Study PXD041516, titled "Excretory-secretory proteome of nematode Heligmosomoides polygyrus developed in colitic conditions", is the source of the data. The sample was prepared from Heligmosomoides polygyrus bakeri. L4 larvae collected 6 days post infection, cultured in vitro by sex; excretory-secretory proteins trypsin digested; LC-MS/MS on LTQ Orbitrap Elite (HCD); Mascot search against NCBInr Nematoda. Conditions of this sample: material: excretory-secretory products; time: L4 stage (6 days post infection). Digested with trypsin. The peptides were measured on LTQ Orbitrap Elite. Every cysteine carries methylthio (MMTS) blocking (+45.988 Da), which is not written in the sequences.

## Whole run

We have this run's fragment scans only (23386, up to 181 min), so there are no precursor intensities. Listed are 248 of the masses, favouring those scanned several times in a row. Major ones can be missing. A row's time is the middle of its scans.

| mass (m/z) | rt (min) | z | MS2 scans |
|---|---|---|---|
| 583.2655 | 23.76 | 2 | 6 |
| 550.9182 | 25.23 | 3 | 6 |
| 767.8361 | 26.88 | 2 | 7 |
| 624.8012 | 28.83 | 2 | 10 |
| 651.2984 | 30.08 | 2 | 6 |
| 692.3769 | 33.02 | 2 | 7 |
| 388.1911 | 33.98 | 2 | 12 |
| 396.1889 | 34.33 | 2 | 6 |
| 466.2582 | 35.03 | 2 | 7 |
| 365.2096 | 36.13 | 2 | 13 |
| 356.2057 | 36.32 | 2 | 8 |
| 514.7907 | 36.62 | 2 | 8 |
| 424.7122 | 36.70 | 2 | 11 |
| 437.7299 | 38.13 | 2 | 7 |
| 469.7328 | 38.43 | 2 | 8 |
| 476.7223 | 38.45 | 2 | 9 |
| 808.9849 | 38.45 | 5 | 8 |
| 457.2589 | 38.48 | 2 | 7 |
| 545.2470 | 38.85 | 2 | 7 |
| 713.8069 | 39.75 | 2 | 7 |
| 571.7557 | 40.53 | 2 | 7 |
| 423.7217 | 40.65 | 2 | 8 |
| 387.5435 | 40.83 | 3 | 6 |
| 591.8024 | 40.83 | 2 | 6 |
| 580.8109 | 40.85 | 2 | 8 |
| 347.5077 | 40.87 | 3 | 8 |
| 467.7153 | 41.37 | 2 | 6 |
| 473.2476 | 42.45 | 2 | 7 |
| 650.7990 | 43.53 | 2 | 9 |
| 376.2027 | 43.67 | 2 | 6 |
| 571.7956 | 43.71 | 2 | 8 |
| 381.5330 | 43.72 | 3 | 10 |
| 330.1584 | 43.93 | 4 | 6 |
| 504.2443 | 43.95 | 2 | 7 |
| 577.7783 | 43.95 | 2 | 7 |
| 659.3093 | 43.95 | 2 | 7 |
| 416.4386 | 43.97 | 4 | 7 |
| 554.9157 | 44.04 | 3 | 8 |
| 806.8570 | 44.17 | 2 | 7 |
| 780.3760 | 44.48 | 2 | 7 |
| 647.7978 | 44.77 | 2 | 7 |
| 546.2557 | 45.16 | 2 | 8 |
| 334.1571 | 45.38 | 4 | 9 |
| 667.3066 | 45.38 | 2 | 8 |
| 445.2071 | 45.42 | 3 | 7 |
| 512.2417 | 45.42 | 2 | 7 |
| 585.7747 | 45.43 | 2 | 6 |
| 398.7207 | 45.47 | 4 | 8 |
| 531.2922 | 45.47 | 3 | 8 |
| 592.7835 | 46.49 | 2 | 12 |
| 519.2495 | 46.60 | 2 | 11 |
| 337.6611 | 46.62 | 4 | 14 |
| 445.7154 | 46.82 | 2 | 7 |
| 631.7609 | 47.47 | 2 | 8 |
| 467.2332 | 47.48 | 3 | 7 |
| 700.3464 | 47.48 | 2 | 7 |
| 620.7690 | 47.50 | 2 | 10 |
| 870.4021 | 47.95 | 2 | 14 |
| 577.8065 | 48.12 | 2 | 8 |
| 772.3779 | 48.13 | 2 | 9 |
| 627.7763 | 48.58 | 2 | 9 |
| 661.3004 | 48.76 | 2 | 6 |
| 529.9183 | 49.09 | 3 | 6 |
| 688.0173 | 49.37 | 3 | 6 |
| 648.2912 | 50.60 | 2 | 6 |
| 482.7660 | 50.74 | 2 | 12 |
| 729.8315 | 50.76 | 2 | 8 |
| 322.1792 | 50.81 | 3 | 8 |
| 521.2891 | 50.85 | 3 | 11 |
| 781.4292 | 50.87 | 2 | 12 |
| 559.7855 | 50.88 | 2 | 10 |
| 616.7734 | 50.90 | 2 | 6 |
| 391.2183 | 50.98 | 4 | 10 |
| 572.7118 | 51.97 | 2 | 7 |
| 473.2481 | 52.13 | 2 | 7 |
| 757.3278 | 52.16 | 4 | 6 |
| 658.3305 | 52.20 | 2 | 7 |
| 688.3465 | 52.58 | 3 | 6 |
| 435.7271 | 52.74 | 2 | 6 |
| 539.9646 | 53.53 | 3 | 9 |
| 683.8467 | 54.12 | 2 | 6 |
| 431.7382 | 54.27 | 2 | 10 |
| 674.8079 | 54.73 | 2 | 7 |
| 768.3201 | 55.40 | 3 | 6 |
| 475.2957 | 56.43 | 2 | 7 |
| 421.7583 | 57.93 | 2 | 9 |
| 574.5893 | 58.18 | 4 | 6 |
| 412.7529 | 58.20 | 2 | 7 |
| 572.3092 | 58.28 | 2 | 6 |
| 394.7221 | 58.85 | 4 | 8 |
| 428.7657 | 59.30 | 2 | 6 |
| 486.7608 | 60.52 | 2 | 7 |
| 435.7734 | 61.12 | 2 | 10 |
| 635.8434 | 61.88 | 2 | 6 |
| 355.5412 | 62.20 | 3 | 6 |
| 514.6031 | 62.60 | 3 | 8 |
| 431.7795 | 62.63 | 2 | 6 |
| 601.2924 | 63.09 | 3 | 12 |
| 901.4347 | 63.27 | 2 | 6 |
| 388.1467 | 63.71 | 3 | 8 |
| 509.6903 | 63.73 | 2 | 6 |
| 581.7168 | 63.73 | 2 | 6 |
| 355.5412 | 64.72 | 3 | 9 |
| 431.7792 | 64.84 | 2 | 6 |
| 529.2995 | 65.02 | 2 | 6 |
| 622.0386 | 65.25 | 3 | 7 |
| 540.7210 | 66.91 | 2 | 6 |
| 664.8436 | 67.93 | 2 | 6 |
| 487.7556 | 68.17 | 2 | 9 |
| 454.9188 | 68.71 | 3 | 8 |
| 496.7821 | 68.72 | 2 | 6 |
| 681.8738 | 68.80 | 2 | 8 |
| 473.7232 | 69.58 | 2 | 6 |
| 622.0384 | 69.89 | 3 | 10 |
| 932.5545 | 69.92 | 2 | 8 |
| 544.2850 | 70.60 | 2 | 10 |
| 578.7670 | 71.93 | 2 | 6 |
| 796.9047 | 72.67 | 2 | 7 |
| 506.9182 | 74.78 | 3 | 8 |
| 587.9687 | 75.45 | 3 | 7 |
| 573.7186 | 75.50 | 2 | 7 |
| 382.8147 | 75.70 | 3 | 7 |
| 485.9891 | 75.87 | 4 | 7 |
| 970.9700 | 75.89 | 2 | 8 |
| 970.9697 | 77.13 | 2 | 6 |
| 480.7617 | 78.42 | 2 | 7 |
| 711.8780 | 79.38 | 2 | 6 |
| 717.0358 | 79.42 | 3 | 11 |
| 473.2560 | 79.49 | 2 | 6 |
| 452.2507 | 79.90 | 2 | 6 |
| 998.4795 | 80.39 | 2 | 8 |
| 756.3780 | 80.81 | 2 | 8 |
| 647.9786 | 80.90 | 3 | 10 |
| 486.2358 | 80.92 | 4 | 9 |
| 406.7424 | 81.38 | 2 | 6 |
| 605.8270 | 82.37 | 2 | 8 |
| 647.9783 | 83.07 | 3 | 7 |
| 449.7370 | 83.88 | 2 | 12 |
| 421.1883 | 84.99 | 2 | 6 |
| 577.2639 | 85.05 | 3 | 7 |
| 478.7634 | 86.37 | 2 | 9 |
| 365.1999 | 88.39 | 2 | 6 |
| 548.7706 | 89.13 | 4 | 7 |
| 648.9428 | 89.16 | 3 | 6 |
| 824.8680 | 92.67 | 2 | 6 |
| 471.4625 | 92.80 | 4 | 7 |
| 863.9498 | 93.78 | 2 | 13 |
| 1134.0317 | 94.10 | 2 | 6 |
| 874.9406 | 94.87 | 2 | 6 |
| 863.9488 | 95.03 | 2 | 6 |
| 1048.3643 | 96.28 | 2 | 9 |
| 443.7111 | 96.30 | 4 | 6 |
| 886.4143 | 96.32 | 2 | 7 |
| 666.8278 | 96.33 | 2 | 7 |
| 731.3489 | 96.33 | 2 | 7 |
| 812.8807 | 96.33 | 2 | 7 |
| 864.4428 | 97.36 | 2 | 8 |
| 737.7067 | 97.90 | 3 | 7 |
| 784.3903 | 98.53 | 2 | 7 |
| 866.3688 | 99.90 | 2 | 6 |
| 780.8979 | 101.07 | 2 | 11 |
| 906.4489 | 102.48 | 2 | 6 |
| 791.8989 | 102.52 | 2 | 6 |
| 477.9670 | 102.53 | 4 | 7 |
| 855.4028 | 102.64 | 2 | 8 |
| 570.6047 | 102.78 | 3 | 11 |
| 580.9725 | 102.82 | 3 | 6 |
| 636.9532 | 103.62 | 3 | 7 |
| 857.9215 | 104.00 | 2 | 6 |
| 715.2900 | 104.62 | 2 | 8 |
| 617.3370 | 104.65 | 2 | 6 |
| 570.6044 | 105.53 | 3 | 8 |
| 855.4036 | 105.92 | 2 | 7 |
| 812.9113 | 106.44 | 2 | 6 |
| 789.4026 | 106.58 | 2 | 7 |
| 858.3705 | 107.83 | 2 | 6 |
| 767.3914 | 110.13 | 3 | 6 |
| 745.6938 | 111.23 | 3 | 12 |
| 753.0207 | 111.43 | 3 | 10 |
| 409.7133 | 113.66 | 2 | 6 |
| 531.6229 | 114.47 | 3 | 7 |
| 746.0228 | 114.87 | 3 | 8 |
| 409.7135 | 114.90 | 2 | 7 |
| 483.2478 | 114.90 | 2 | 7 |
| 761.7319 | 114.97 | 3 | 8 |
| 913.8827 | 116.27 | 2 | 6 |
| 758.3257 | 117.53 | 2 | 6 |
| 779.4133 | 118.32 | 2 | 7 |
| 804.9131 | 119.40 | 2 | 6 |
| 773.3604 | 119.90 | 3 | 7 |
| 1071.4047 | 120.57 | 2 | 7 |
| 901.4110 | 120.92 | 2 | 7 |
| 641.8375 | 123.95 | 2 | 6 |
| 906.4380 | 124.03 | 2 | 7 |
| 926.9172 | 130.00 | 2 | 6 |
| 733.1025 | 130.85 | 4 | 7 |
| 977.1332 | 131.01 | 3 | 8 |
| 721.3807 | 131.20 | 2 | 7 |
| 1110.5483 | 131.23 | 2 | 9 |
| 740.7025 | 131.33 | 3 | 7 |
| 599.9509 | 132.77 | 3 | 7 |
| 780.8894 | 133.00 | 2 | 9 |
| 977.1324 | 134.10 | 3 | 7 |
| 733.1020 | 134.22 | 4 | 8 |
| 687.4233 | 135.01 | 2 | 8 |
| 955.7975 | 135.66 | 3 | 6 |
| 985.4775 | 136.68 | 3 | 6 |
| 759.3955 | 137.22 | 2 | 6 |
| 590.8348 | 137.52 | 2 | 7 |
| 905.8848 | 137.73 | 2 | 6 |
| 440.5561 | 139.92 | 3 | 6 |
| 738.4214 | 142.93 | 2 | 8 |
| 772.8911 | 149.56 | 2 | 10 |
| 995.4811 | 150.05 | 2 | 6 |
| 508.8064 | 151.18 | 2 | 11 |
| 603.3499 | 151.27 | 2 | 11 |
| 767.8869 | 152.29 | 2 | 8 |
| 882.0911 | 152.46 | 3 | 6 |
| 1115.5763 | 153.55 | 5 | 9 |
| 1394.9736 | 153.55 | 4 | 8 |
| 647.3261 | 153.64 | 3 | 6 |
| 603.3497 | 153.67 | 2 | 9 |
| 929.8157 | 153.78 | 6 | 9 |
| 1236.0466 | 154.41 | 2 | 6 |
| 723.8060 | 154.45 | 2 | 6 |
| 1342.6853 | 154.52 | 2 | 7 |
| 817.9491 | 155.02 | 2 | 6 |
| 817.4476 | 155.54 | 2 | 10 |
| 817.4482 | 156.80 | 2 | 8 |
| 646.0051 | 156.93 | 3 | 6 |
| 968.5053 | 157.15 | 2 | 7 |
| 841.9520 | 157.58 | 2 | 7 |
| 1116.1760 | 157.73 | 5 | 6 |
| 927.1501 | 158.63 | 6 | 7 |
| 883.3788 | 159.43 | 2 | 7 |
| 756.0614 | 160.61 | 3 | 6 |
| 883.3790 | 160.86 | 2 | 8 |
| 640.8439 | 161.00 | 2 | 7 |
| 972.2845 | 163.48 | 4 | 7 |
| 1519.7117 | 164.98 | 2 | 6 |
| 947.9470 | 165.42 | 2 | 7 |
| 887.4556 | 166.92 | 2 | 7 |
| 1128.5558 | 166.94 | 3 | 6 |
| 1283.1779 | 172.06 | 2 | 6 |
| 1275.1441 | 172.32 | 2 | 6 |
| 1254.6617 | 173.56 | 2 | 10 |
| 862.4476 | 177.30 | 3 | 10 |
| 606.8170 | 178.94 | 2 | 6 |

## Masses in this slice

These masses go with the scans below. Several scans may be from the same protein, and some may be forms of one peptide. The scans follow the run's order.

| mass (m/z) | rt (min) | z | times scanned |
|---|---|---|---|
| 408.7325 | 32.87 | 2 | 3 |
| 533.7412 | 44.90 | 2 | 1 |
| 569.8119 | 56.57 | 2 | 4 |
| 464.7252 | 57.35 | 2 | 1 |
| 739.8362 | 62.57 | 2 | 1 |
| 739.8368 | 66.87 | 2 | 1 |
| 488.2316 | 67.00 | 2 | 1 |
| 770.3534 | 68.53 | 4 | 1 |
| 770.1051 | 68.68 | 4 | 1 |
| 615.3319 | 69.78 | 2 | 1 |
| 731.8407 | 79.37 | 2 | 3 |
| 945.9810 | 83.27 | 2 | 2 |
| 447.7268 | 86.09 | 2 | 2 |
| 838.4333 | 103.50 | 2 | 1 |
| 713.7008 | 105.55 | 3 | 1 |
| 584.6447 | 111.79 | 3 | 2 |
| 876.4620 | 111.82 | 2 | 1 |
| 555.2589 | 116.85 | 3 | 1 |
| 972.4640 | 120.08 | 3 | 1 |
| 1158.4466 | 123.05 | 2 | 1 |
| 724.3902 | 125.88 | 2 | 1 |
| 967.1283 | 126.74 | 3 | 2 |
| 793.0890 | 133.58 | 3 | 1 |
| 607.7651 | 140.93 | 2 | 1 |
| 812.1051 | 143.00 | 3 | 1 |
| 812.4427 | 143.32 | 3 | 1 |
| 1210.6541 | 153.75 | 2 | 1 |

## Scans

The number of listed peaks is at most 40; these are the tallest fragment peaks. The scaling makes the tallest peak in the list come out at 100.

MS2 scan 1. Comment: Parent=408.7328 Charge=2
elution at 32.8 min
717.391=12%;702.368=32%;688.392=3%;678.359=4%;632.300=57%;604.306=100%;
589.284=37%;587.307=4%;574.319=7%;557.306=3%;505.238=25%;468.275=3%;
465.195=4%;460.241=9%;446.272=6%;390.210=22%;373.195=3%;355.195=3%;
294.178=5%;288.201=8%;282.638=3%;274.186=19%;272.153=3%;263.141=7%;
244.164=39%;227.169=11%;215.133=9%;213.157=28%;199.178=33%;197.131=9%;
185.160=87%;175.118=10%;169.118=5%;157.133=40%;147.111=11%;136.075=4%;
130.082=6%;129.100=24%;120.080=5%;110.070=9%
Top hit: VIVDTNR
How sure: 0.90
Runners-up: -
From: inorganic diphosphatase (A0A183FPE2)
Fragment matches:
604.306  y5
213.157  b2
505.238  y4
390.210  y3
717.391  y6
175.118  y1

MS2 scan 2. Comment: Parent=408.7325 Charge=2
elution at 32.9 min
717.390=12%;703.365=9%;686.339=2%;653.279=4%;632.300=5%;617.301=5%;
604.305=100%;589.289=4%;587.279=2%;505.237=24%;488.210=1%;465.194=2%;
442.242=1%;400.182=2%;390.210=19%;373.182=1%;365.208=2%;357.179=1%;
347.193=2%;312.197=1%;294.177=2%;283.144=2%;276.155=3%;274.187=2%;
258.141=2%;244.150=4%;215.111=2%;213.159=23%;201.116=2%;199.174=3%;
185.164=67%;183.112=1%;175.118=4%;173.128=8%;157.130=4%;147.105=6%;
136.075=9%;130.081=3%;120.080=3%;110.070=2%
The same precursor as scan 1 and at about the same time. Recurring here: scan 1's b2, y1, y3, y4, y5 and y6.
Top hit: VIVDTNR
How sure: 0.95
Runners-up: -
From: inorganic diphosphatase (A0A183FPE2)
Fragment matches:
604.305  y5
185.164  a2
505.237  y4
213.159  b2
390.210  y3
717.390  y6
175.118  y1
587.279  y5-NH3
488.210  y4-NH3
373.182  y3-NH3

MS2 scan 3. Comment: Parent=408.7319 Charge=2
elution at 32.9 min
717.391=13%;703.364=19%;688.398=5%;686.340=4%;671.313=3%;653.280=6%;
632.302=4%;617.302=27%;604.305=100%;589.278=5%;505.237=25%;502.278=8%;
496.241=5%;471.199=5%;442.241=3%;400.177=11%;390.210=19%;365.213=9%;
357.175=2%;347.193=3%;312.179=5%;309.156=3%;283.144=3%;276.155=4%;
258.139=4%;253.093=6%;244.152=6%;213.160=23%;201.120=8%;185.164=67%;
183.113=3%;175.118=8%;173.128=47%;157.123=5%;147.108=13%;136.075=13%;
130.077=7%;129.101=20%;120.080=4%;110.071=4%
Same precursor as scan 2 and at about the same time. Shared peaks include that scan's b2, y1, y3, y4, y5 and y6.
Top hit: VIVDTNR
How sure: 0.90
Runners-up: -
From: inorganic diphosphatase (A0A183FPE2)
Fragment matches:
604.305  y5
185.164  a2
505.237  y4
213.160  b2
390.210  y3
717.391  y6
175.118  y1

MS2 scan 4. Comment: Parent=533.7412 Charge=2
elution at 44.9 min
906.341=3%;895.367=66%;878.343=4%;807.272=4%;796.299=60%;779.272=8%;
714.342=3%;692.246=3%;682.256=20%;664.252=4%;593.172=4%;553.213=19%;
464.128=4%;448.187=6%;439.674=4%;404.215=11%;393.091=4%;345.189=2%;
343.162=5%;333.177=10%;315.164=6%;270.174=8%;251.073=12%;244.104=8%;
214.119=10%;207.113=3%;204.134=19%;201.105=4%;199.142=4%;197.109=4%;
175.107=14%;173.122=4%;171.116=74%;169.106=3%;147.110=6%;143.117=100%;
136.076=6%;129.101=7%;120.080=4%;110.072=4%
Top hit: AVVNECAEGK at M+1
How sure: 0.99
Runners-up: -
From: Calcium binding EGF domain protein (HPBE_LOCUS5307, A0A183FFJ6)
Fragment matches:
143.117  a2
171.116  b2
895.367  y8
796.299  y7
682.256  y6
553.213  y5
204.134  y2
404.215  y4
333.177  y3
214.119  int. VN
779.272  y7-NH3
129.101  y1-H2O
315.164  y3-H2O
448.187  y8²⁺
343.162  int. VNE
878.343  y8-NH3
464.128  int. NECA
439.674  y8-NH3²⁺
393.091  int. NEC

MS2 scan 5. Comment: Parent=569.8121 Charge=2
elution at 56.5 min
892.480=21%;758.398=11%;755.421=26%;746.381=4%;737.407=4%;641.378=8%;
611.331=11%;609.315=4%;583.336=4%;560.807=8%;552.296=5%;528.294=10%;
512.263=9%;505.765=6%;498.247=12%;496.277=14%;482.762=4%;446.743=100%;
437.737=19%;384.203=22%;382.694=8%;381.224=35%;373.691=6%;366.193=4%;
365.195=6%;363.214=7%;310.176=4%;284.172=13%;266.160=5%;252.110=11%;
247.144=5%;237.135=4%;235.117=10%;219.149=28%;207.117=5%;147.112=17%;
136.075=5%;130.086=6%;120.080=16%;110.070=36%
Top hit: FVHNIFPHK
How sure: 0.99
Runners-up: -
From: inorganic diphosphatase (A0A183FPE2)
Fragment matches:
446.743  y7²⁺
110.070  imm. H
381.224  y3
219.149  a2
755.421  y6
384.203  b3
892.480  y7
147.112  y1
120.080  imm. F
496.277  y8²⁺
284.172  y2
498.247  b4
758.398  b6
611.331  b5
252.110  int. HN
528.294  y4
512.263  int. HNIF
641.378  y5
560.807  precursor-H2O²⁺
363.214  y3-H2O
130.086  y1-NH3
365.195  int. HNI
266.160  y2-H2O
247.144  b2
366.193  b3-H2O
237.135  int. VH
583.336  a5

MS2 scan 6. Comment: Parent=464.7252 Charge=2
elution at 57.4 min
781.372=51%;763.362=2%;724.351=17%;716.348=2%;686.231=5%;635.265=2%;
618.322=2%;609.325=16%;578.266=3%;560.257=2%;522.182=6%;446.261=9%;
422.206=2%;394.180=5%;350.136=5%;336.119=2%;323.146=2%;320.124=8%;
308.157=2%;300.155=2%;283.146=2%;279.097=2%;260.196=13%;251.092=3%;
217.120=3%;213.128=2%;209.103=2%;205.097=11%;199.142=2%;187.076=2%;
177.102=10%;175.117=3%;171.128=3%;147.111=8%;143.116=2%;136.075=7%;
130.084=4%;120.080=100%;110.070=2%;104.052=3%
Top hit: FGDYGEIK
How sure: 0.99
Runners-up: -
From: RNA-binding protein 8A (HPBE_LOCUS8312, A0A183FLW8)
Fragment matches:
120.080  imm. F
781.372  y7
724.351  y6
609.325  y5
260.196  y2
205.097  b2
177.102  a2
446.261  y4
147.111  y1
320.124  b3
136.075  imm. Y
350.136  int. YGE
130.084  y1-NH3
763.362  y7-H2O
336.119  int. GDY
300.155  int. GEI
279.097  int. DY

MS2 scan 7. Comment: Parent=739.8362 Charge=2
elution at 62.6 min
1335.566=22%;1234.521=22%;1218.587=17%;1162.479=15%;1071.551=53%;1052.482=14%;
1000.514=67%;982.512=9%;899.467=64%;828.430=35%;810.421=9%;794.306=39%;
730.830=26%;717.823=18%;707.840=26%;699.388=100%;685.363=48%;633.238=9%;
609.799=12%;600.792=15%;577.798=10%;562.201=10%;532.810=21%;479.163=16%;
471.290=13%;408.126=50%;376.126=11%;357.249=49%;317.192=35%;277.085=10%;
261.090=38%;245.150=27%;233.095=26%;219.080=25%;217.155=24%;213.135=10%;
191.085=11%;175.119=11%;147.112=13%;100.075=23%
Top hit: MEM[Oxidation]ATAEPMNPIK
How sure: 0.99
Runners-up: -
From: inorganic diphosphatase (A0A183FPE2)
Fragment matches:
699.388  y6
1000.514  y9
899.467  y8
1071.551  y10
408.126  b3
357.249  y3
261.090  b2
828.430  y7
707.840  precursor-CH4SO²⁺
730.830  precursor-H2O²⁺
233.095  a2
219.080  int. M[Oxidation]A
1218.587  y11
479.163  b4
600.792  y11-H2O²⁺
147.112  y1
471.290  y4
609.799  y11²⁺
191.085  int. M[Oxidation]A-CO
562.201  b5-H2O
577.798  y11-CH4SO²⁺
277.085  int. EM[Oxidation]
810.421  y7-H2O
982.512  y9-H2O
633.238  b6-H2O

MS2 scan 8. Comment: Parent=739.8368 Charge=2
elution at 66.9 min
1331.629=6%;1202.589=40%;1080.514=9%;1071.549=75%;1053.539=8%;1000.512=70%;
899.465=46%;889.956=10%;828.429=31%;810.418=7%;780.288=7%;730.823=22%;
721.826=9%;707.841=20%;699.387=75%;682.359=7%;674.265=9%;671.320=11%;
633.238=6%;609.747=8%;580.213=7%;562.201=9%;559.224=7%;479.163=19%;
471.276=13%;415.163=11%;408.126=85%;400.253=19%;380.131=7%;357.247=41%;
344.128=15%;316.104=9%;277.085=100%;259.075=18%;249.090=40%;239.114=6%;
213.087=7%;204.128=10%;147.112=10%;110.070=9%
Same precursor as scan 7, but 4 min later. A modification may sit on another residue here, which would move the fragments between the two sites. The peaks in common include scan 7's b4, y1, y3, y6, y7, y8, y9 and y10.
Top hit: M[Oxidation]EMATAEPMNPIK
How sure: 0.99
Runners-up: -
From: inorganic diphosphatase (A0A183FPE2)
Fragment matches:
277.085  b2
408.126  b3
699.387  y6
1071.549  y10
1000.512  y9
899.465  y8
357.247  y3
1202.589  y11
249.090  a2
828.429  y7
707.841  precursor-CH4SO²⁺
479.163  b4
259.075  b2-H2O
344.128  b3-CH4SO
415.163  b4-CH4SO
147.112  y1
562.201  b5-H2O
1053.539  y10-H2O
580.213  b5
810.418  y7-H2O
213.087  b2-CH4SO
780.288  b7
380.131  a3
682.359  y6-NH3
633.238  b6-H2O
1331.629  y12

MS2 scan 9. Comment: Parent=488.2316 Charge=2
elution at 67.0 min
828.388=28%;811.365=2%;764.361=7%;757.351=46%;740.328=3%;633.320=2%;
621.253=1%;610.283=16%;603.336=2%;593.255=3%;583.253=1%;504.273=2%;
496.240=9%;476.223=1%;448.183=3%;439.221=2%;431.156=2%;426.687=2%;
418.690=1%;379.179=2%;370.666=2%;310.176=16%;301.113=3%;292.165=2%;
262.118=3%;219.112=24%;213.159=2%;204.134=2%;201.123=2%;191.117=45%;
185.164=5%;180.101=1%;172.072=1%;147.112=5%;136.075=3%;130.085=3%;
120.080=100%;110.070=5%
Top hit: FAFNGEYK
How sure: 0.99
Runners-up: -
From: inorganic diphosphatase (A0A183FPE2)
Fragment matches:
120.080  imm. F
757.351  y6
191.117  a2
828.388  y7
219.112  b2
610.283  y5
310.176  y2
496.240  y4
147.112  y1
448.183  int. FNGE
301.113  int. NGE
262.118  int. FN
593.255  y5-NH3
740.328  y6-NH3
130.085  y1-NH3
136.075  imm. Y
379.179  y6²⁺
370.666  y6-NH3²⁺
811.365  y7-NH3
292.165  y2-H2O
439.221  y3
172.072  int. NG

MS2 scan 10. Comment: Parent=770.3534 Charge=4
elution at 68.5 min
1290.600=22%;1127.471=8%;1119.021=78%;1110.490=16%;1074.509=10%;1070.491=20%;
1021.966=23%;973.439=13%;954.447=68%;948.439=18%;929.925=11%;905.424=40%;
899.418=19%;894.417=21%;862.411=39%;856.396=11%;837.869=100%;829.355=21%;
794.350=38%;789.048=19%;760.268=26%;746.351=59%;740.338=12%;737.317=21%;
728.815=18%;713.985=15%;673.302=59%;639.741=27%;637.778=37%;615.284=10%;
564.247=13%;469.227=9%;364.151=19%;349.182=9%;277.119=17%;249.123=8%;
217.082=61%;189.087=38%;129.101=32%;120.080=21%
Top hit: SEFEGYKPPPSAISNQAFNSSSHHESSR at M+1
How sure: 0.99
Runners-up: -
From: SHSP domain-containing protein (HPBE_LOCUS8391, A0A3P7ZEC2)
Fragment matches:
837.869  y15²⁺
1119.021  y21²⁺
954.447  y26³⁺
217.082  b2
673.302  y12²⁺
746.351  y21³⁺
905.424  y25³⁺
862.411  y24³⁺
189.087  a2
794.350  y14²⁺
637.778  y11²⁺
1021.966  y19²⁺
1290.600  b12
120.080  imm. F
829.355  y15-NH3²⁺
1070.491  y20²⁺
789.048  y22³⁺
364.151  b3
728.815  y13-NH3²⁺
277.119  int. EF
973.439  y18²⁺
564.247  y10²⁺
929.925  y17²⁺
615.284  y5
349.182  y3
249.123  int. EF-CO

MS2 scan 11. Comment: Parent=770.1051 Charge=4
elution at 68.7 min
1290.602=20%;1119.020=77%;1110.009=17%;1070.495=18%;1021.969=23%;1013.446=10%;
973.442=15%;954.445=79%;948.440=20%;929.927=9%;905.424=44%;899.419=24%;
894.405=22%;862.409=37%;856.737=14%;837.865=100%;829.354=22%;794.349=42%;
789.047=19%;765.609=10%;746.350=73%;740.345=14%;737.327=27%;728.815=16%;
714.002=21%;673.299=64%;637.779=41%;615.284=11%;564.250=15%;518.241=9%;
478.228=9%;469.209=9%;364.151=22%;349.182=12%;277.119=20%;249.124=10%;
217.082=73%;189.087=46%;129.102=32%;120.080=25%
Top hit: SEFEGYKPPPSAISNQAFNSSSHHESSR
How sure: 0.99
Runners-up: -
From: SHSP domain-containing protein (HPBE_LOCUS8391, A0A3P7ZEC2)
Fragment matches:
837.865  y15²⁺
954.445  y26³⁺
1119.020  y21²⁺
217.082  b2
746.350  y21³⁺
673.299  y12²⁺
189.087  a2
905.424  y25³⁺
794.349  y14²⁺
637.779  y11²⁺
862.409  y24³⁺
737.327  y13²⁺
120.080  imm. F
1021.969  y19²⁺
829.354  y15-NH3²⁺
894.405  y16²⁺
364.151  b3
714.002  y20³⁺
277.119  int. EF
1290.602  b12
789.047  y22³⁺
1070.495  y20²⁺
1110.009  y21-H2O²⁺
728.815  y13-NH3²⁺
564.250  y10²⁺
973.442  y18²⁺
349.182  y3
615.284  y5
765.609  precursor-H2O⁴⁺
249.124  int. EF-CO
1013.446  y9
478.228  y4
929.927  y17²⁺
518.241  b9²⁺

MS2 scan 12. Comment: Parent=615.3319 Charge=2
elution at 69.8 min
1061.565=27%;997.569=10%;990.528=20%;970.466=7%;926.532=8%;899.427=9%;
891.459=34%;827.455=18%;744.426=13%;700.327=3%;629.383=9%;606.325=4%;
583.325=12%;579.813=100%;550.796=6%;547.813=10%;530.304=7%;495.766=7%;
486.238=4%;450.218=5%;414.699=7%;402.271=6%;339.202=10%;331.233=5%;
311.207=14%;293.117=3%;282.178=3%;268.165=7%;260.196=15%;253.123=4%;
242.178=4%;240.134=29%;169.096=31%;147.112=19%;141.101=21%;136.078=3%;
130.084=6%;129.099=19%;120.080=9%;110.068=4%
Top hit: APAVM[Oxidation]DVQAALK
How sure: 0.99
Runners-up: -
From: 40S ribosomal protein S12 (HPBE_LOCUS12726, A0A183FWC6)
Fragment matches:
579.813  y11²⁺
891.459  y8
169.096  b2
240.134  b3
1061.565  y10
141.101  a2
990.528  y9
147.112  y1
260.196  y2
311.207  a4
744.426  y7
997.569  y10-CH4SO
547.813  y11-CH4SO²⁺
339.202  b4
899.427  b9
926.532  y9-CH4SO
268.165  int. PAV
970.466  b10
495.766  y9²⁺
130.084  y1-NH3
402.271  y4
331.233  y3
486.238  b5
606.325  precursor-H2O²⁺
700.327  b7

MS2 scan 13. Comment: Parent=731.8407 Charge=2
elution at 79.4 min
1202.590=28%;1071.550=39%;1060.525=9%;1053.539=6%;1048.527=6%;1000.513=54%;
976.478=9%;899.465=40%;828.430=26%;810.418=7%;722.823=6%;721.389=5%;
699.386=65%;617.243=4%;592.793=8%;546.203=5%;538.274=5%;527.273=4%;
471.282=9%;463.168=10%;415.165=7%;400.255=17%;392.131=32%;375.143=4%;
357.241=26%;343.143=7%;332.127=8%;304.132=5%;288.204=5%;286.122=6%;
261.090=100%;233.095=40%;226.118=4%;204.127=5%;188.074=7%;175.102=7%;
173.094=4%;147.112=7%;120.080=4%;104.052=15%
Compared with scan 7, this peptide measures about 15.99 Da lighter. The peaks in common include that scan's b2, y1, y6, y7, y8, y9 and y10. Moved by the same mass: scan 7's b3 to 392.131, b4 to 463.168, y11 to 1202.590.
Top hit: MEMATAEPMNPIK
How sure: 0.99
Runners-up: -
From: inorganic diphosphatase (A0A183FPE2)
Fragment matches:
261.090  b2
699.386  y6
1000.513  y9
899.465  y8
233.095  a2
1071.550  y10
392.131  b3
1202.590  y11
828.430  y7
104.052  imm. M
463.168  b4
592.793  y11-H2O²⁺
332.127  int. EMA
147.112  y1
810.418  y7-H2O
343.143  int. PMN
286.122  int. MAT-H2O
1053.539  y10-H2O
304.132  int. MAT
546.203  b5-H2O
617.243  b6-H2O
527.273  y10-H2O²⁺

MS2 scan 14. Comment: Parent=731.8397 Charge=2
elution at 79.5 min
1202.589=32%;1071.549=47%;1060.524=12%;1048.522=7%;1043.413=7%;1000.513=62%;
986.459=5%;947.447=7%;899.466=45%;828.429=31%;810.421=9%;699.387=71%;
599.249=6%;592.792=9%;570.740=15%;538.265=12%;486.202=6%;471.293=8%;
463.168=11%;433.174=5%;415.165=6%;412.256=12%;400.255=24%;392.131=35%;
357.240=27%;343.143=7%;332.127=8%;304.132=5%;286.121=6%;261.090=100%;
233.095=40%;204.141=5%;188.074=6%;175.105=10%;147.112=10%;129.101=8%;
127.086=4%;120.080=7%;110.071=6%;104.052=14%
Same precursor as scan 13 and at about the same time. The peaks in common include that scan's b4, y1, y6, y7, y8, y9, y10 and y11.
Top hit: MEMATAEPMNPIK
How sure: 0.99
Runners-up: -
From: inorganic diphosphatase (A0A183FPE2)
Fragment matches:
261.090  b2
699.387  y6
1000.513  y9
1071.549  y10
899.466  y8
233.095  a2
392.131  b3
1202.589  y11
828.429  y7
104.052  imm. M
463.168  b4
147.112  y1
592.792  y11-H2O²⁺
810.421  y7-H2O
129.101  y1-H2O
471.293  y4
332.127  int. EMA
343.143  int. PMN
286.121  int. MAT-H2O
304.132  int. MAT
433.174  int. EMAT

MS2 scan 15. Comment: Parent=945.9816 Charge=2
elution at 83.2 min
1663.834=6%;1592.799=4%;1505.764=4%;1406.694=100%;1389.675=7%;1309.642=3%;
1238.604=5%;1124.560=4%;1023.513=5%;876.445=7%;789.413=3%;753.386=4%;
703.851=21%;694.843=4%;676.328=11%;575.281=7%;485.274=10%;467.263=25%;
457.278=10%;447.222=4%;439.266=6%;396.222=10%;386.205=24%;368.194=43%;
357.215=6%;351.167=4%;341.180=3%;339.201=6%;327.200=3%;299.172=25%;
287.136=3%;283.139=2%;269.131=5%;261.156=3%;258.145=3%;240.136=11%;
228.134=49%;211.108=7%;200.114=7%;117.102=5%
Top hit: VQASVPANTFSITGAGENK
How sure: 0.99
Runners-up: -
From: Transcription factor BTF3 (HPBE_LOCUS24748, A0A183GPX9)
Fragment matches:
1406.694  y14
228.134  b2
368.194  b4-H2O
299.172  b3
467.263  b5-H2O
386.205  b4
703.851  y14²⁺
676.328  y7
240.136  int. ASV-H2O
485.274  b5
457.278  a5
876.445  y9
211.108  b2-NH3
1389.675  y14-NH3
575.281  y6
1663.834  y17
1238.604  y12
1023.513  y10
447.222  y4
1592.799  y16
753.386  y15²⁺
1124.560  y11
694.843  y14-H2O²⁺
1505.764  y15
789.413  y8
258.145  int. ASV
1309.642  y13
261.156  y2
287.136  int. QAS
283.139  int. PAN

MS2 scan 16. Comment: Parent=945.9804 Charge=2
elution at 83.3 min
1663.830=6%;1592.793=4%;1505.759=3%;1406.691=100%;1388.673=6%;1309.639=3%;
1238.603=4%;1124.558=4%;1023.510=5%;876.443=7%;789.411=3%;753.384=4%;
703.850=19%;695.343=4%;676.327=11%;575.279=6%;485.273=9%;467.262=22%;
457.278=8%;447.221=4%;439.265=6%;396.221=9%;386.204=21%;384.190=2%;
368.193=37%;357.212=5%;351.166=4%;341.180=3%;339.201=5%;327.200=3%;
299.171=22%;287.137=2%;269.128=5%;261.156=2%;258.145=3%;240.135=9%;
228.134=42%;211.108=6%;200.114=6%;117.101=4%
The same precursor as scan 15 and at about the same time. Recurring here: scan 15's y12, y13, y14, y14²⁺, y15, y15²⁺, y16 and y17.
Top hit: VQASVPANTFSITGAGENK
How sure: 0.99
Runners-up: -
From: Transcription factor BTF3 (HPBE_LOCUS24748, A0A183GPX9)
Fragment matches:
1406.691  y14
228.134  b2
368.193  b4-H2O
467.262  b5-H2O
299.171  b3
386.204  b4
703.850  y14²⁺
676.327  y7
240.135  int. ASV-H2O
485.273  b5
457.278  a5
876.443  y9
1388.673  y14-H2O
575.279  y6
211.108  b2-NH3
1663.830  y17
1023.510  y10
1238.603  y12
1592.793  y16
447.221  y4
1124.558  y11
753.384  y15²⁺
695.343  y14-NH3²⁺
1505.759  y15
1309.639  y13
789.411  y8
258.145  int. ASV
261.156  y2
384.190  int. PANT
287.137  int. QAS

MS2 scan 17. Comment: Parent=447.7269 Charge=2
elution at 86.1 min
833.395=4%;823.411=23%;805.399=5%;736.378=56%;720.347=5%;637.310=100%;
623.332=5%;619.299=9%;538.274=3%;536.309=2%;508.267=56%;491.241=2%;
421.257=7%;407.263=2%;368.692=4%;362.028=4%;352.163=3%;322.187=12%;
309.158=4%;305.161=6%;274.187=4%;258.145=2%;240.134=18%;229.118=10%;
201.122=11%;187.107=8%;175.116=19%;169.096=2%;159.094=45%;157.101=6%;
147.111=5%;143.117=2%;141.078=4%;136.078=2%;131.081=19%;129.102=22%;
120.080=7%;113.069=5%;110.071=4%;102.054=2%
Top hit: ASVEWFR
How sure: 0.99
Runners-up: -
From: inorganic diphosphatase (A0A183FPE2)
Fragment matches:
637.310  y4
508.267  y3
736.378  y5
159.094  imm. W
823.411  y6
175.116  y1
131.081  a2
240.134  b3-H2O
322.187  y2
201.122  int. VE-CO
229.118  int. VE
619.299  y4-H2O
187.107  int. SV
120.080  imm. F
305.161  y2-NH3
805.399  y6-H2O
368.692  y5²⁺
491.241  y3-NH3
258.145  b3
169.096  int. SV-H2O
102.054  imm. E

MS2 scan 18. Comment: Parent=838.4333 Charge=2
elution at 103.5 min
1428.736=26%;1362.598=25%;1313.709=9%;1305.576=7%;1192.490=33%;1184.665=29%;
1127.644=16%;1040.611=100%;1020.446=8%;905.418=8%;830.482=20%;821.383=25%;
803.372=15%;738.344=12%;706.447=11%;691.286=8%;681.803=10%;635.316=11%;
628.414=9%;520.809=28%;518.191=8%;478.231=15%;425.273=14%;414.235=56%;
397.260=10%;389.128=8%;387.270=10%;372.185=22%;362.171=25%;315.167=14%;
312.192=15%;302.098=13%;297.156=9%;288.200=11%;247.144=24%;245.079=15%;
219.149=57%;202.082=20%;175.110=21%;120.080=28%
Top hit: FVDEGSPLSDQIVLR at M+1
How sure: 0.90
Runners-up: -
From: PH domain-containing protein (HPBE_LOCUS13677, A0A3P8AJC6)
Fragment matches:
1040.611  y9
219.149  a2
1184.665  y11
120.080  imm. F
520.809  y9²⁺
1428.736  y13
362.171  b3
247.144  b2
830.482  y7
1127.644  y10
245.079  int. DE
302.098  int. DEG
288.200  y2
387.270  y3
628.414  y5
1313.709  y12
389.128  int. DEGS

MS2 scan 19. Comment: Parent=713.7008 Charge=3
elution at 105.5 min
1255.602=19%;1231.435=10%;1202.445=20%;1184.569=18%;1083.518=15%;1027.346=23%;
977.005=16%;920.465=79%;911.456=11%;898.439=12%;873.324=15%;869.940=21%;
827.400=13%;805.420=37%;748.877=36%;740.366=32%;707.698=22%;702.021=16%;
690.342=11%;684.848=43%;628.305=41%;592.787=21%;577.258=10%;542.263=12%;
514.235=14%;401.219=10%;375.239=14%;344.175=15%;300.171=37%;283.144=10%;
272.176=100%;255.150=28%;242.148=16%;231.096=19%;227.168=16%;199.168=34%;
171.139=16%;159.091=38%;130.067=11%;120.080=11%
Top hit: WLTELQLATGQAHLEEGSR
How sure: 0.99
Runners-up: -
From: PH domain-containing protein (HPBE_LOCUS13677, A0A3P8AJC6)
Fragment matches:
272.176  a2
920.465  y17²⁺
684.848  y13²⁺
628.305  y12²⁺
159.091  imm. W
300.171  b2
805.420  y15²⁺
748.877  y14²⁺
740.366  y14-NH3²⁺
707.698  precursor-H2O³⁺
869.940  y16²⁺
592.787  y11²⁺
231.096  int. TE
1255.602  y12
1184.569  y11
977.005  y18²⁺
242.148  int. LQ
1083.518  y10
827.400  y7
542.263  y10²⁺
898.439  y8
911.456  y17-H2O²⁺
690.342  y6
577.258  y5
401.219  b3

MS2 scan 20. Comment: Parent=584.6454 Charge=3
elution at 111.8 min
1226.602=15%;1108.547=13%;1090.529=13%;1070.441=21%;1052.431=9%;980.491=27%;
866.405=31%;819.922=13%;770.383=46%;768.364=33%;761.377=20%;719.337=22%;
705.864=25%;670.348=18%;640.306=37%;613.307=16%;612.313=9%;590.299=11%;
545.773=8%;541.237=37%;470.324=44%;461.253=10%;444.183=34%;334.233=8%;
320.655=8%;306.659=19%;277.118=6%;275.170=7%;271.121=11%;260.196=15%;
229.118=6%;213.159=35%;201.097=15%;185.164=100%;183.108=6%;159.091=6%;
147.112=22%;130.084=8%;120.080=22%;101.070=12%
Top hit: LVEALCNEHNIPLIK
How sure: 0.99
Runners-up: -
From: 40S ribosomal protein S12 (HPBE_LOCUS12726, A0A183FWC6)
Fragment matches:
185.164  a2
770.383  y13²⁺
470.324  y4
213.159  b2
705.864  y12²⁺
147.112  y1
761.377  y13-H2O²⁺
670.348  y11²⁺
260.196  y2
1226.602  y10
819.922  y14²⁺
130.084  y1-NH3
229.118  int. VE

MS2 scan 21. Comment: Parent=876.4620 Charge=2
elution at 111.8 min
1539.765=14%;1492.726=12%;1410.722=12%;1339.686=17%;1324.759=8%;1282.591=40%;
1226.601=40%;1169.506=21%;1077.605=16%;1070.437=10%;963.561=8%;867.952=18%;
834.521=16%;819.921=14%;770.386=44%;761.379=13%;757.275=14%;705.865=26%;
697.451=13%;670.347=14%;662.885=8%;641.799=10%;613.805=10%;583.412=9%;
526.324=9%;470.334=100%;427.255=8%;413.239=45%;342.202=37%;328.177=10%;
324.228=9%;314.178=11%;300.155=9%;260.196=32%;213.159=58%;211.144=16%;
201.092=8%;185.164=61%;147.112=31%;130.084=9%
The same neutral mass as scan 20, in a different charge state and at about the same time. The peaks in common include that scan's y1, y2, y4, y10, y11²⁺, y12²⁺, y13²⁺ and y14²⁺.
Top hit: LVEALCNEHNIPLIK
How sure: 0.99
Runners-up: -
From: 40S ribosomal protein S12 (HPBE_LOCUS12726, A0A183FWC6)
Fragment matches:
470.334  y4
185.164  a2
213.159  b2
413.239  b4
770.386  y13²⁺
1226.601  y10
1282.591  b11
342.202  b3
260.196  y2
147.112  y1
705.865  y12²⁺
1169.506  b10
867.952  precursor-NH3²⁺
1339.686  y11
834.521  y7
211.144  int. IP
1077.605  y9
819.921  y14²⁺
1539.765  y13
670.347  y11²⁺
761.379  y13-H2O²⁺
1410.722  y12
1492.726  b13
613.805  y10²⁺
641.799  b11²⁺
300.155  int. VEA
526.324  b5
130.084  y1-NH3
324.228  int. IPL
583.412  y5
963.561  y8

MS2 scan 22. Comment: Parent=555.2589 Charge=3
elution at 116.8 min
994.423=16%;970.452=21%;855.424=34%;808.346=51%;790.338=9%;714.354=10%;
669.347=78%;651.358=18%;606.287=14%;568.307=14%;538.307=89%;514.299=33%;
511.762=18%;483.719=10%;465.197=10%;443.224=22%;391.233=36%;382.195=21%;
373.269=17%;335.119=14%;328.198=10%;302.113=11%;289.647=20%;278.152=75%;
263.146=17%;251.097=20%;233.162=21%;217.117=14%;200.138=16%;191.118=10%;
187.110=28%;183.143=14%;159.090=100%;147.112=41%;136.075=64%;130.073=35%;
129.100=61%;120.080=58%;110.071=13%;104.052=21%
Top hit: no reliable match

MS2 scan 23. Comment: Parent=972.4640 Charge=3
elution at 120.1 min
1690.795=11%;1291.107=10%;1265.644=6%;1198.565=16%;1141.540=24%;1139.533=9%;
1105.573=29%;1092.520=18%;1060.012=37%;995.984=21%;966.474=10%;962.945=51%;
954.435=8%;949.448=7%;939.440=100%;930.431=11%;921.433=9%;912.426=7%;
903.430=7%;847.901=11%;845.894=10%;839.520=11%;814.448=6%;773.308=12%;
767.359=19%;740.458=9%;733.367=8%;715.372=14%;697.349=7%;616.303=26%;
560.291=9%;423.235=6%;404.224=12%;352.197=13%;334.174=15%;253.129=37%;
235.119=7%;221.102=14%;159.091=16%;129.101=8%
Top hit: GYIWNYGALPQTW[Oxidation]EDPGHVVPDTGAR
How sure: 0.20
Runners-up: GYIWNYGALP[Oxidation]QTWEDPGHVVPDTGAR (0.15)
The site of the modification is ambiguous.
From: inorganic diphosphatase (A0A183FPE2), if the peptide is right
Fragment matches under the best match:
939.440  y17²⁺
1060.012  y20²⁺
1105.573  y11
616.303  y6
1141.540  y21²⁺
995.984  y18²⁺
767.359  y14-H2O²⁺
159.091  imm. W
1198.565  y22²⁺
334.174  b3
715.372  y7
404.224  y4
773.308  int. PQTW[Oxidation]ED
930.431  y17-H2O²⁺
814.448  y8

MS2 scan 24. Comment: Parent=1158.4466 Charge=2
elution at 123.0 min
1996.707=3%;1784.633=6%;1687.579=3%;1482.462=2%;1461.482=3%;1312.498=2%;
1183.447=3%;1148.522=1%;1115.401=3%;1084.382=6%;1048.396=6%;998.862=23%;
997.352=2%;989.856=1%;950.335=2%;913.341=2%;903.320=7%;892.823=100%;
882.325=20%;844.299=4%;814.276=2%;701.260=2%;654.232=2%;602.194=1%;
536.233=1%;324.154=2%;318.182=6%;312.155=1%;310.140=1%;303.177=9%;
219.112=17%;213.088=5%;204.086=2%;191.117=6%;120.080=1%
Top hit: AFVPDPPECEVSDPMSCDQR at M+2
How sure: 0.90
Runners-up: -
From: Calcium binding EGF domain protein (HPBE_LOCUS5307, A0A183FFJ6)
Fragment matches:
892.823  y15²⁺
998.862  y17²⁺
882.325  y7
219.112  b2
303.177  y2
1084.382  y9
1048.396  y18²⁺
191.117  a2
1784.633  y15
318.182  b3
213.088  int. PD
844.299  y14²⁺
1687.579  y14
1183.447  y10
1996.707  y17
1461.482  y12
997.352  y8
950.335  y16²⁺
324.154  int. PPE
701.260  int. PPECEV
1312.498  y11
654.232  y5
312.155  int. VPD
536.233  int. PDPPE
120.080  imm. F
310.140  int. PDP
602.194  int. PPECE
989.856  y17-H2O²⁺

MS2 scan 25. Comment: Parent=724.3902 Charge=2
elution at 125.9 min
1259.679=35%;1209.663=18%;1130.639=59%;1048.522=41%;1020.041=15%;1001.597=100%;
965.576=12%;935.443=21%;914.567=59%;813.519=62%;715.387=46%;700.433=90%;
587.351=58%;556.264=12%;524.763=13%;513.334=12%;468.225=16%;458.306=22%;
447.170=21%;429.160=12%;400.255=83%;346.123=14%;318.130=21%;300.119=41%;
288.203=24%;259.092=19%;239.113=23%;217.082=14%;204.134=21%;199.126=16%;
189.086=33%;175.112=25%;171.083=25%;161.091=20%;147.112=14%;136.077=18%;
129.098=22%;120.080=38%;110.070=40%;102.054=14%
Top hit: TSEESTLIEAVLR
How sure: 0.90
Runners-up: -
From: Titin-like (HPBE_LOCUS26689, A0A183GVH0)
Fragment matches:
1001.597  y9
700.433  y6
813.519  y7
1130.639  y10
914.567  y8
587.351  y5
715.387  precursor-H2O²⁺
300.119  b3-H2O
1259.679  y11
189.086  b2
288.203  y2
458.306  y4
318.130  b3
447.170  b4
161.091  a2
259.092  int. EE
102.054  imm. E
346.123  int. SEE
217.082  int. SE
429.160  b4-H2O

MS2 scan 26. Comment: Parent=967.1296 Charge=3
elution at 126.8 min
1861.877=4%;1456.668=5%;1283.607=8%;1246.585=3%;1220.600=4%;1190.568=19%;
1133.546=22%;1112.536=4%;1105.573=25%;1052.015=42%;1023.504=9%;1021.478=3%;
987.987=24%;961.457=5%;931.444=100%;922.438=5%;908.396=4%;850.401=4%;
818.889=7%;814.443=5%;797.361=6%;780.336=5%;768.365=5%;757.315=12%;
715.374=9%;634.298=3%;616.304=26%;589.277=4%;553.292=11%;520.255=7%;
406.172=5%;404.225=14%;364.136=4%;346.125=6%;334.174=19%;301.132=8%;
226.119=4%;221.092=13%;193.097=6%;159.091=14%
Top hit: GYIWNYGALPQTWEDPGHVVPDTGAR
How sure: 0.99
Runners-up: -
From: inorganic diphosphatase (A0A183FPE2)
Fragment matches:
931.444  y17²⁺
1052.015  y20²⁺
616.304  y6
1105.573  y11
987.987  y18²⁺
1133.546  y21²⁺
334.174  b3
1190.568  y22²⁺
404.225  y4
159.091  imm. W
221.092  b2
757.315  int. PQTWED
553.292  y11²⁺
715.374  y7
1023.504  y19²⁺
1283.607  y23²⁺
301.132  int. WN
520.255  b4
818.889  y15²⁺
193.097  a2
797.361  b6
961.457  precursor-NH3³⁺
780.336  b6-NH3
768.365  y14²⁺
922.438  y17-H2O²⁺
814.443  y8
406.172  int. NYGA
1220.600  y12
908.396  b8-NH3
1861.877  y17
226.119  int. PQ
1021.478  b9-NH3
1246.585  b11-NH3
634.298  b5

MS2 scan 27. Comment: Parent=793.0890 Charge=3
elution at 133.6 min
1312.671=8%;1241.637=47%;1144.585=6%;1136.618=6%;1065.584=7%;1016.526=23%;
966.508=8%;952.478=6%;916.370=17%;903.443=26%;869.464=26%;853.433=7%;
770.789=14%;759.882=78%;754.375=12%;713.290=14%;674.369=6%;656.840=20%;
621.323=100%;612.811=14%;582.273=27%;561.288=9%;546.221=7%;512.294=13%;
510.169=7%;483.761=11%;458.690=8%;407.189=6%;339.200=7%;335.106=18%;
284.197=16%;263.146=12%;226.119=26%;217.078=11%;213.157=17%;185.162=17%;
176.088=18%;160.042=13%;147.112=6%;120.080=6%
Top hit: LVAIDIEDPVAPQINDIADVEK
How sure: 0.99
Runners-up: -
From: inorganic diphosphatase (A0A183FPE2)
Fragment matches:
621.323  y11²⁺
1241.637  y11
226.119  int. PQ
903.443  y8
869.464  b8
1016.526  y9
656.840  y12²⁺
213.157  b2
284.197  b3
612.811  y11-NH3²⁺
561.288  y5
1312.671  y12
966.508  b9
339.200  int. PQI
1065.584  b10
674.369  y6
1144.585  y10
1136.618  b11
147.112  y1

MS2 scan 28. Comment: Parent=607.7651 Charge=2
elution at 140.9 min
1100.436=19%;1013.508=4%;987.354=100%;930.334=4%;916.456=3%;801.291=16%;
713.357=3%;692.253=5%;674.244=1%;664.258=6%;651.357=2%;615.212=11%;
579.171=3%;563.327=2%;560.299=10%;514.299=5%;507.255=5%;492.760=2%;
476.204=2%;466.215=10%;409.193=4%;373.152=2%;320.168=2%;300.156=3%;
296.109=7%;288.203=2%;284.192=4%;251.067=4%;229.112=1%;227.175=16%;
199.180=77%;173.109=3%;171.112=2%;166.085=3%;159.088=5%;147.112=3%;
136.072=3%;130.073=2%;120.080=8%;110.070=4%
Top hit: IIGEWCGLCK at M+1
How sure: 0.99
Runners-up: -
From: 40S ribosomal protein S12 (HPBE_LOCUS12726, A0A183FWC6)
Fragment matches:
987.354  y8
199.180  a2
1100.436  y9
801.291  y6
227.175  b2
615.212  y5
466.215  y4
296.109  y2
930.334  y7
409.193  y3
147.112  y1
300.156  int. IGE
373.152  int. GEW
171.112  int. IG

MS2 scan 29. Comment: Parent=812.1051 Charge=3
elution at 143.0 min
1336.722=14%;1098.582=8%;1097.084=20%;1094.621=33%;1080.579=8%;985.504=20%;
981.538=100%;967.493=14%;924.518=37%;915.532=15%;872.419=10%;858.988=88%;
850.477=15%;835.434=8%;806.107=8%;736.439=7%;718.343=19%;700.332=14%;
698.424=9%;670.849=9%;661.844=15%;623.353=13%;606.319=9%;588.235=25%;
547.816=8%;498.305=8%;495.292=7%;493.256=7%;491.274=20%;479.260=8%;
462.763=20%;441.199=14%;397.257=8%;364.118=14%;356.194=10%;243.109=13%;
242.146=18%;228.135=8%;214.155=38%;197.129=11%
Top hit: QITDM[Oxidation]LPGILNQLGPESLTHLK
How sure: 0.99
Runners-up: -
From: Transcription factor BTF3 (HPBE_LOCUS24748, A0A183GPX9)
Fragment matches:
981.538  y9
858.988  y16²⁺
214.155  a2
924.518  y8
1094.621  y10
588.235  b5-NH3
1097.084  y20²⁺
491.274  y9²⁺
462.763  y8²⁺
985.504  b9
718.343  b6
850.477  y16-NH3²⁺
915.532  y17²⁺
967.493  b9-H2O
700.332  b6-H2O
364.118  int. TDM[Oxidation]
441.199  b4-NH3
1336.722  y12
243.109  int. NQ
623.353  int. PGILNQ
356.194  int. LNQ
872.419  b8
698.424  y6
1098.582  b10
1080.579  b10-H2O
498.305  y4
397.257  y3
228.135  int. LN
547.816  y10²⁺
806.107  precursor-H2O³⁺
495.292  int. PGILN

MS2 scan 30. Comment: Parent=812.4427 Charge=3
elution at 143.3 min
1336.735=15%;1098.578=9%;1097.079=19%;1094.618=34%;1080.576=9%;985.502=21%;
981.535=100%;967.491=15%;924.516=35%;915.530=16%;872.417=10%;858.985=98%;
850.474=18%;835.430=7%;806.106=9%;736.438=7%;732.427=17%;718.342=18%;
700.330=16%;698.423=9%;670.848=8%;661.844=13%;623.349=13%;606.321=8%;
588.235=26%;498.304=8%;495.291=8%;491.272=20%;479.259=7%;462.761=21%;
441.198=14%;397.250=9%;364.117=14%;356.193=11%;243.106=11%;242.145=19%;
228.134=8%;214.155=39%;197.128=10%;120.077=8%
Top hit: QITDM[Oxidation]LPGILNQLGPESLTHLK at M+1
How sure: 0.99
Runners-up: -
From: Transcription factor BTF3 (HPBE_LOCUS24748, A0A183GPX9)
Fragment matches:
981.535  y9
858.985  y16²⁺
214.155  a2
924.516  y8
1094.618  y10
588.235  b5-NH3
985.502  b9
462.761  y8²⁺
491.272  y9²⁺
1097.079  y20²⁺
242.145  b2
718.342  b6
850.474  y16-NH3²⁺
700.330  b6-H2O
915.530  y17²⁺
967.491  b9-H2O
1336.735  y12
441.198  b4-NH3
364.117  int. TDM[Oxidation]
623.349  int. PGILNQ
356.193  int. LNQ
872.417  b8
1080.576  b10-H2O
397.250  y3
806.106  precursor-H2O³⁺
698.423  y6
1098.578  b10
498.304  y4
228.134  int. LN
495.291  int. PGILN

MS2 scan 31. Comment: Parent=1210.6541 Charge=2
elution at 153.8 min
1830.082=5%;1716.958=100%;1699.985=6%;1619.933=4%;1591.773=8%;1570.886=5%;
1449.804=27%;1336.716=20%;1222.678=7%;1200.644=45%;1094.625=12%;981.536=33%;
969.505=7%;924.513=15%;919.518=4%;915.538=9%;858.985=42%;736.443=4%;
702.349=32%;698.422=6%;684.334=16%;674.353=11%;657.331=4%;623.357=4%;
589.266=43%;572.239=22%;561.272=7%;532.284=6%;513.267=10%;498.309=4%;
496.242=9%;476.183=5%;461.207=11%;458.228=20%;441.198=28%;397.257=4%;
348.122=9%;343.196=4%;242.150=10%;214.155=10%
Top hit: QITDMLPGILNQLGPESLTHLK at M+2
How sure: 0.99
Runners-up: -
From: Transcription factor BTF3 (HPBE_LOCUS24748, A0A183GPX9)
Fragment matches:
1716.958  y16
1200.644  precursor-H2O²⁺
589.266  b5
858.985  y16²⁺
981.536  y9
702.349  b6
441.198  b4-NH3
1449.804  y13
572.239  b5-NH3
458.228  b4
1336.716  y12
684.334  b6-H2O
924.513  y8
1094.625  y10
461.207  int. ITDM
674.353  a6
242.150  b2
214.155  a2
915.538  y17²⁺
348.122  int. TDM
969.505  b9
1222.678  y11
561.272  a5
698.422  y6
1830.082  y17
1619.933  y15
498.309  y4
397.257  y3
343.196  b3

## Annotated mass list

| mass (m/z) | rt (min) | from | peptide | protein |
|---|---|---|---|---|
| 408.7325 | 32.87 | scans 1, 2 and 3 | VIVDTNR | inorganic diphosphatase (A0A183FPE2) |
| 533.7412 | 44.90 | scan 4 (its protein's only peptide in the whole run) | AVVNECAEGK at M+1 | Calcium binding EGF domain protein (A0A183FFJ6) (rests on one peptide) |
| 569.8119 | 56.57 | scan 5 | FVHNIFPHK | inorganic diphosphatase (A0A183FPE2) |
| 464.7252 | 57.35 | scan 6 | FGDYGEIK | RNA-binding protein 8A (A0A183FLW8) |
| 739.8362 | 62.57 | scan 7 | MEM[Oxidation]ATAEPMNPIK | inorganic diphosphatase (A0A183FPE2) |
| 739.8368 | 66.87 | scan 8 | M[Oxidation]EMATAEPMNPIK | inorganic diphosphatase (A0A183FPE2) |
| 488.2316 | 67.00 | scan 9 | FAFNGEYK | inorganic diphosphatase (A0A183FPE2) |
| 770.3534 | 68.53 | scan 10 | SEFEGYKPPPSAISNQAFNSSSHHESSR at M+1 | SHSP domain-containing protein (A0A3P7ZEC2) |
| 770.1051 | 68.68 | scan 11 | SEFEGYKPPPSAISNQAFNSSSHHESSR | SHSP domain-containing protein (A0A3P7ZEC2) |
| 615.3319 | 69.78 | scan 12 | APAVM[Oxidation]DVQAALK | 40S ribosomal protein S12 (A0A183FWC6) |
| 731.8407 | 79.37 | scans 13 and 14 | MEMATAEPMNPIK | inorganic diphosphatase (A0A183FPE2) |
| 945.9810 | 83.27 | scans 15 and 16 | VQASVPANTFSITGAGENK | Transcription factor BTF3 (A0A183GPX9) |
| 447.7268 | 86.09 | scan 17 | ASVEWFR | inorganic diphosphatase (A0A183FPE2) |
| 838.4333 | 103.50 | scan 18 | FVDEGSPLSDQIVLR at M+1 | PH domain-containing protein (A0A3P8AJC6) |
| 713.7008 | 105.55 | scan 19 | WLTELQLATGQAHLEEGSR | PH domain-containing protein (A0A3P8AJC6) |
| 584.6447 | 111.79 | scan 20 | LVEALCNEHNIPLIK | 40S ribosomal protein S12 (A0A183FWC6) |
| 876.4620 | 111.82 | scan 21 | LVEALCNEHNIPLIK | 40S ribosomal protein S12 (A0A183FWC6) |
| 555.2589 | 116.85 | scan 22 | not assigned | - |
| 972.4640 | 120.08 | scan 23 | GYIWNYGALPQTW[Oxidation]EDPGHVVPDTGAR (only a guess) | inorganic diphosphatase (A0A183FPE2), if the peptide is right |
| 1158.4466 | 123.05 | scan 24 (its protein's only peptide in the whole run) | AFVPDPPECEVSDPMSCDQR at M+2 | Calcium binding EGF domain protein (A0A183FFJ6) (rests on one peptide) |
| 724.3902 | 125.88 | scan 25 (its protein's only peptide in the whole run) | TSEESTLIEAVLR | Titin-like (A0A183GVH0) (rests on one peptide) |
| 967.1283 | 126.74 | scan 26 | GYIWNYGALPQTWEDPGHVVPDTGAR | inorganic diphosphatase (A0A183FPE2) |
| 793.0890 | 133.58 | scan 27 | LVAIDIEDPVAPQINDIADVEK | inorganic diphosphatase (A0A183FPE2) |
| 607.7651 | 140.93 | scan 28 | IIGEWCGLCK at M+1 | 40S ribosomal protein S12 (A0A183FWC6) |
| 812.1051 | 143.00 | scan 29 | QITDM[Oxidation]LPGILNQLGPESLTHLK | Transcription factor BTF3 (A0A183GPX9) |
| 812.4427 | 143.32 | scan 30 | QITDM[Oxidation]LPGILNQLGPESLTHLK at M+1 | Transcription factor BTF3 (A0A183GPX9) |
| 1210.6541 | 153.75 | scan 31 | QITDMLPGILNQLGPESLTHLK at M+2 | Transcription factor BTF3 (A0A183GPX9) |

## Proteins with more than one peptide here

- Scans 1, 2, 3, 5, 7, 8, 9, 13, 14, 17, 26 and 27: 7 peptides of inorganic diphosphatase (A0A183FPE2). These scans cover residues 24-36, 46-80, 122-143, 151-157, 170-177 and 185-191 of its 206 residues. Scan 23 may belong here too.
- Scans 4 and 24: 2 peptides of Calcium binding EGF domain protein (HPBE_LOCUS5307, A0A183FFJ6). These scans cover residues 41-50 and 92-111 of its 408 residues.
- Scans 12, 20, 21 and 28: 3 peptides of 40S ribosomal protein S12 (HPBE_LOCUS12726, A0A183FWC6). These scans cover residues 16-27, 72-86 and 92-101 of its 140 residues.
- Scans 15, 16, 29, 30 and 31: 2 peptides of Transcription factor BTF3 (HPBE_LOCUS24748, A0A183GPX9). These scans cover residues 72-112 of its 140 residues.
- Scans 18 and 19: 2 peptides of PH domain-containing protein (HPBE_LOCUS13677, A0A3P8AJC6). These scans cover residues 892-906 and 1487-1505 of its 1528 residues.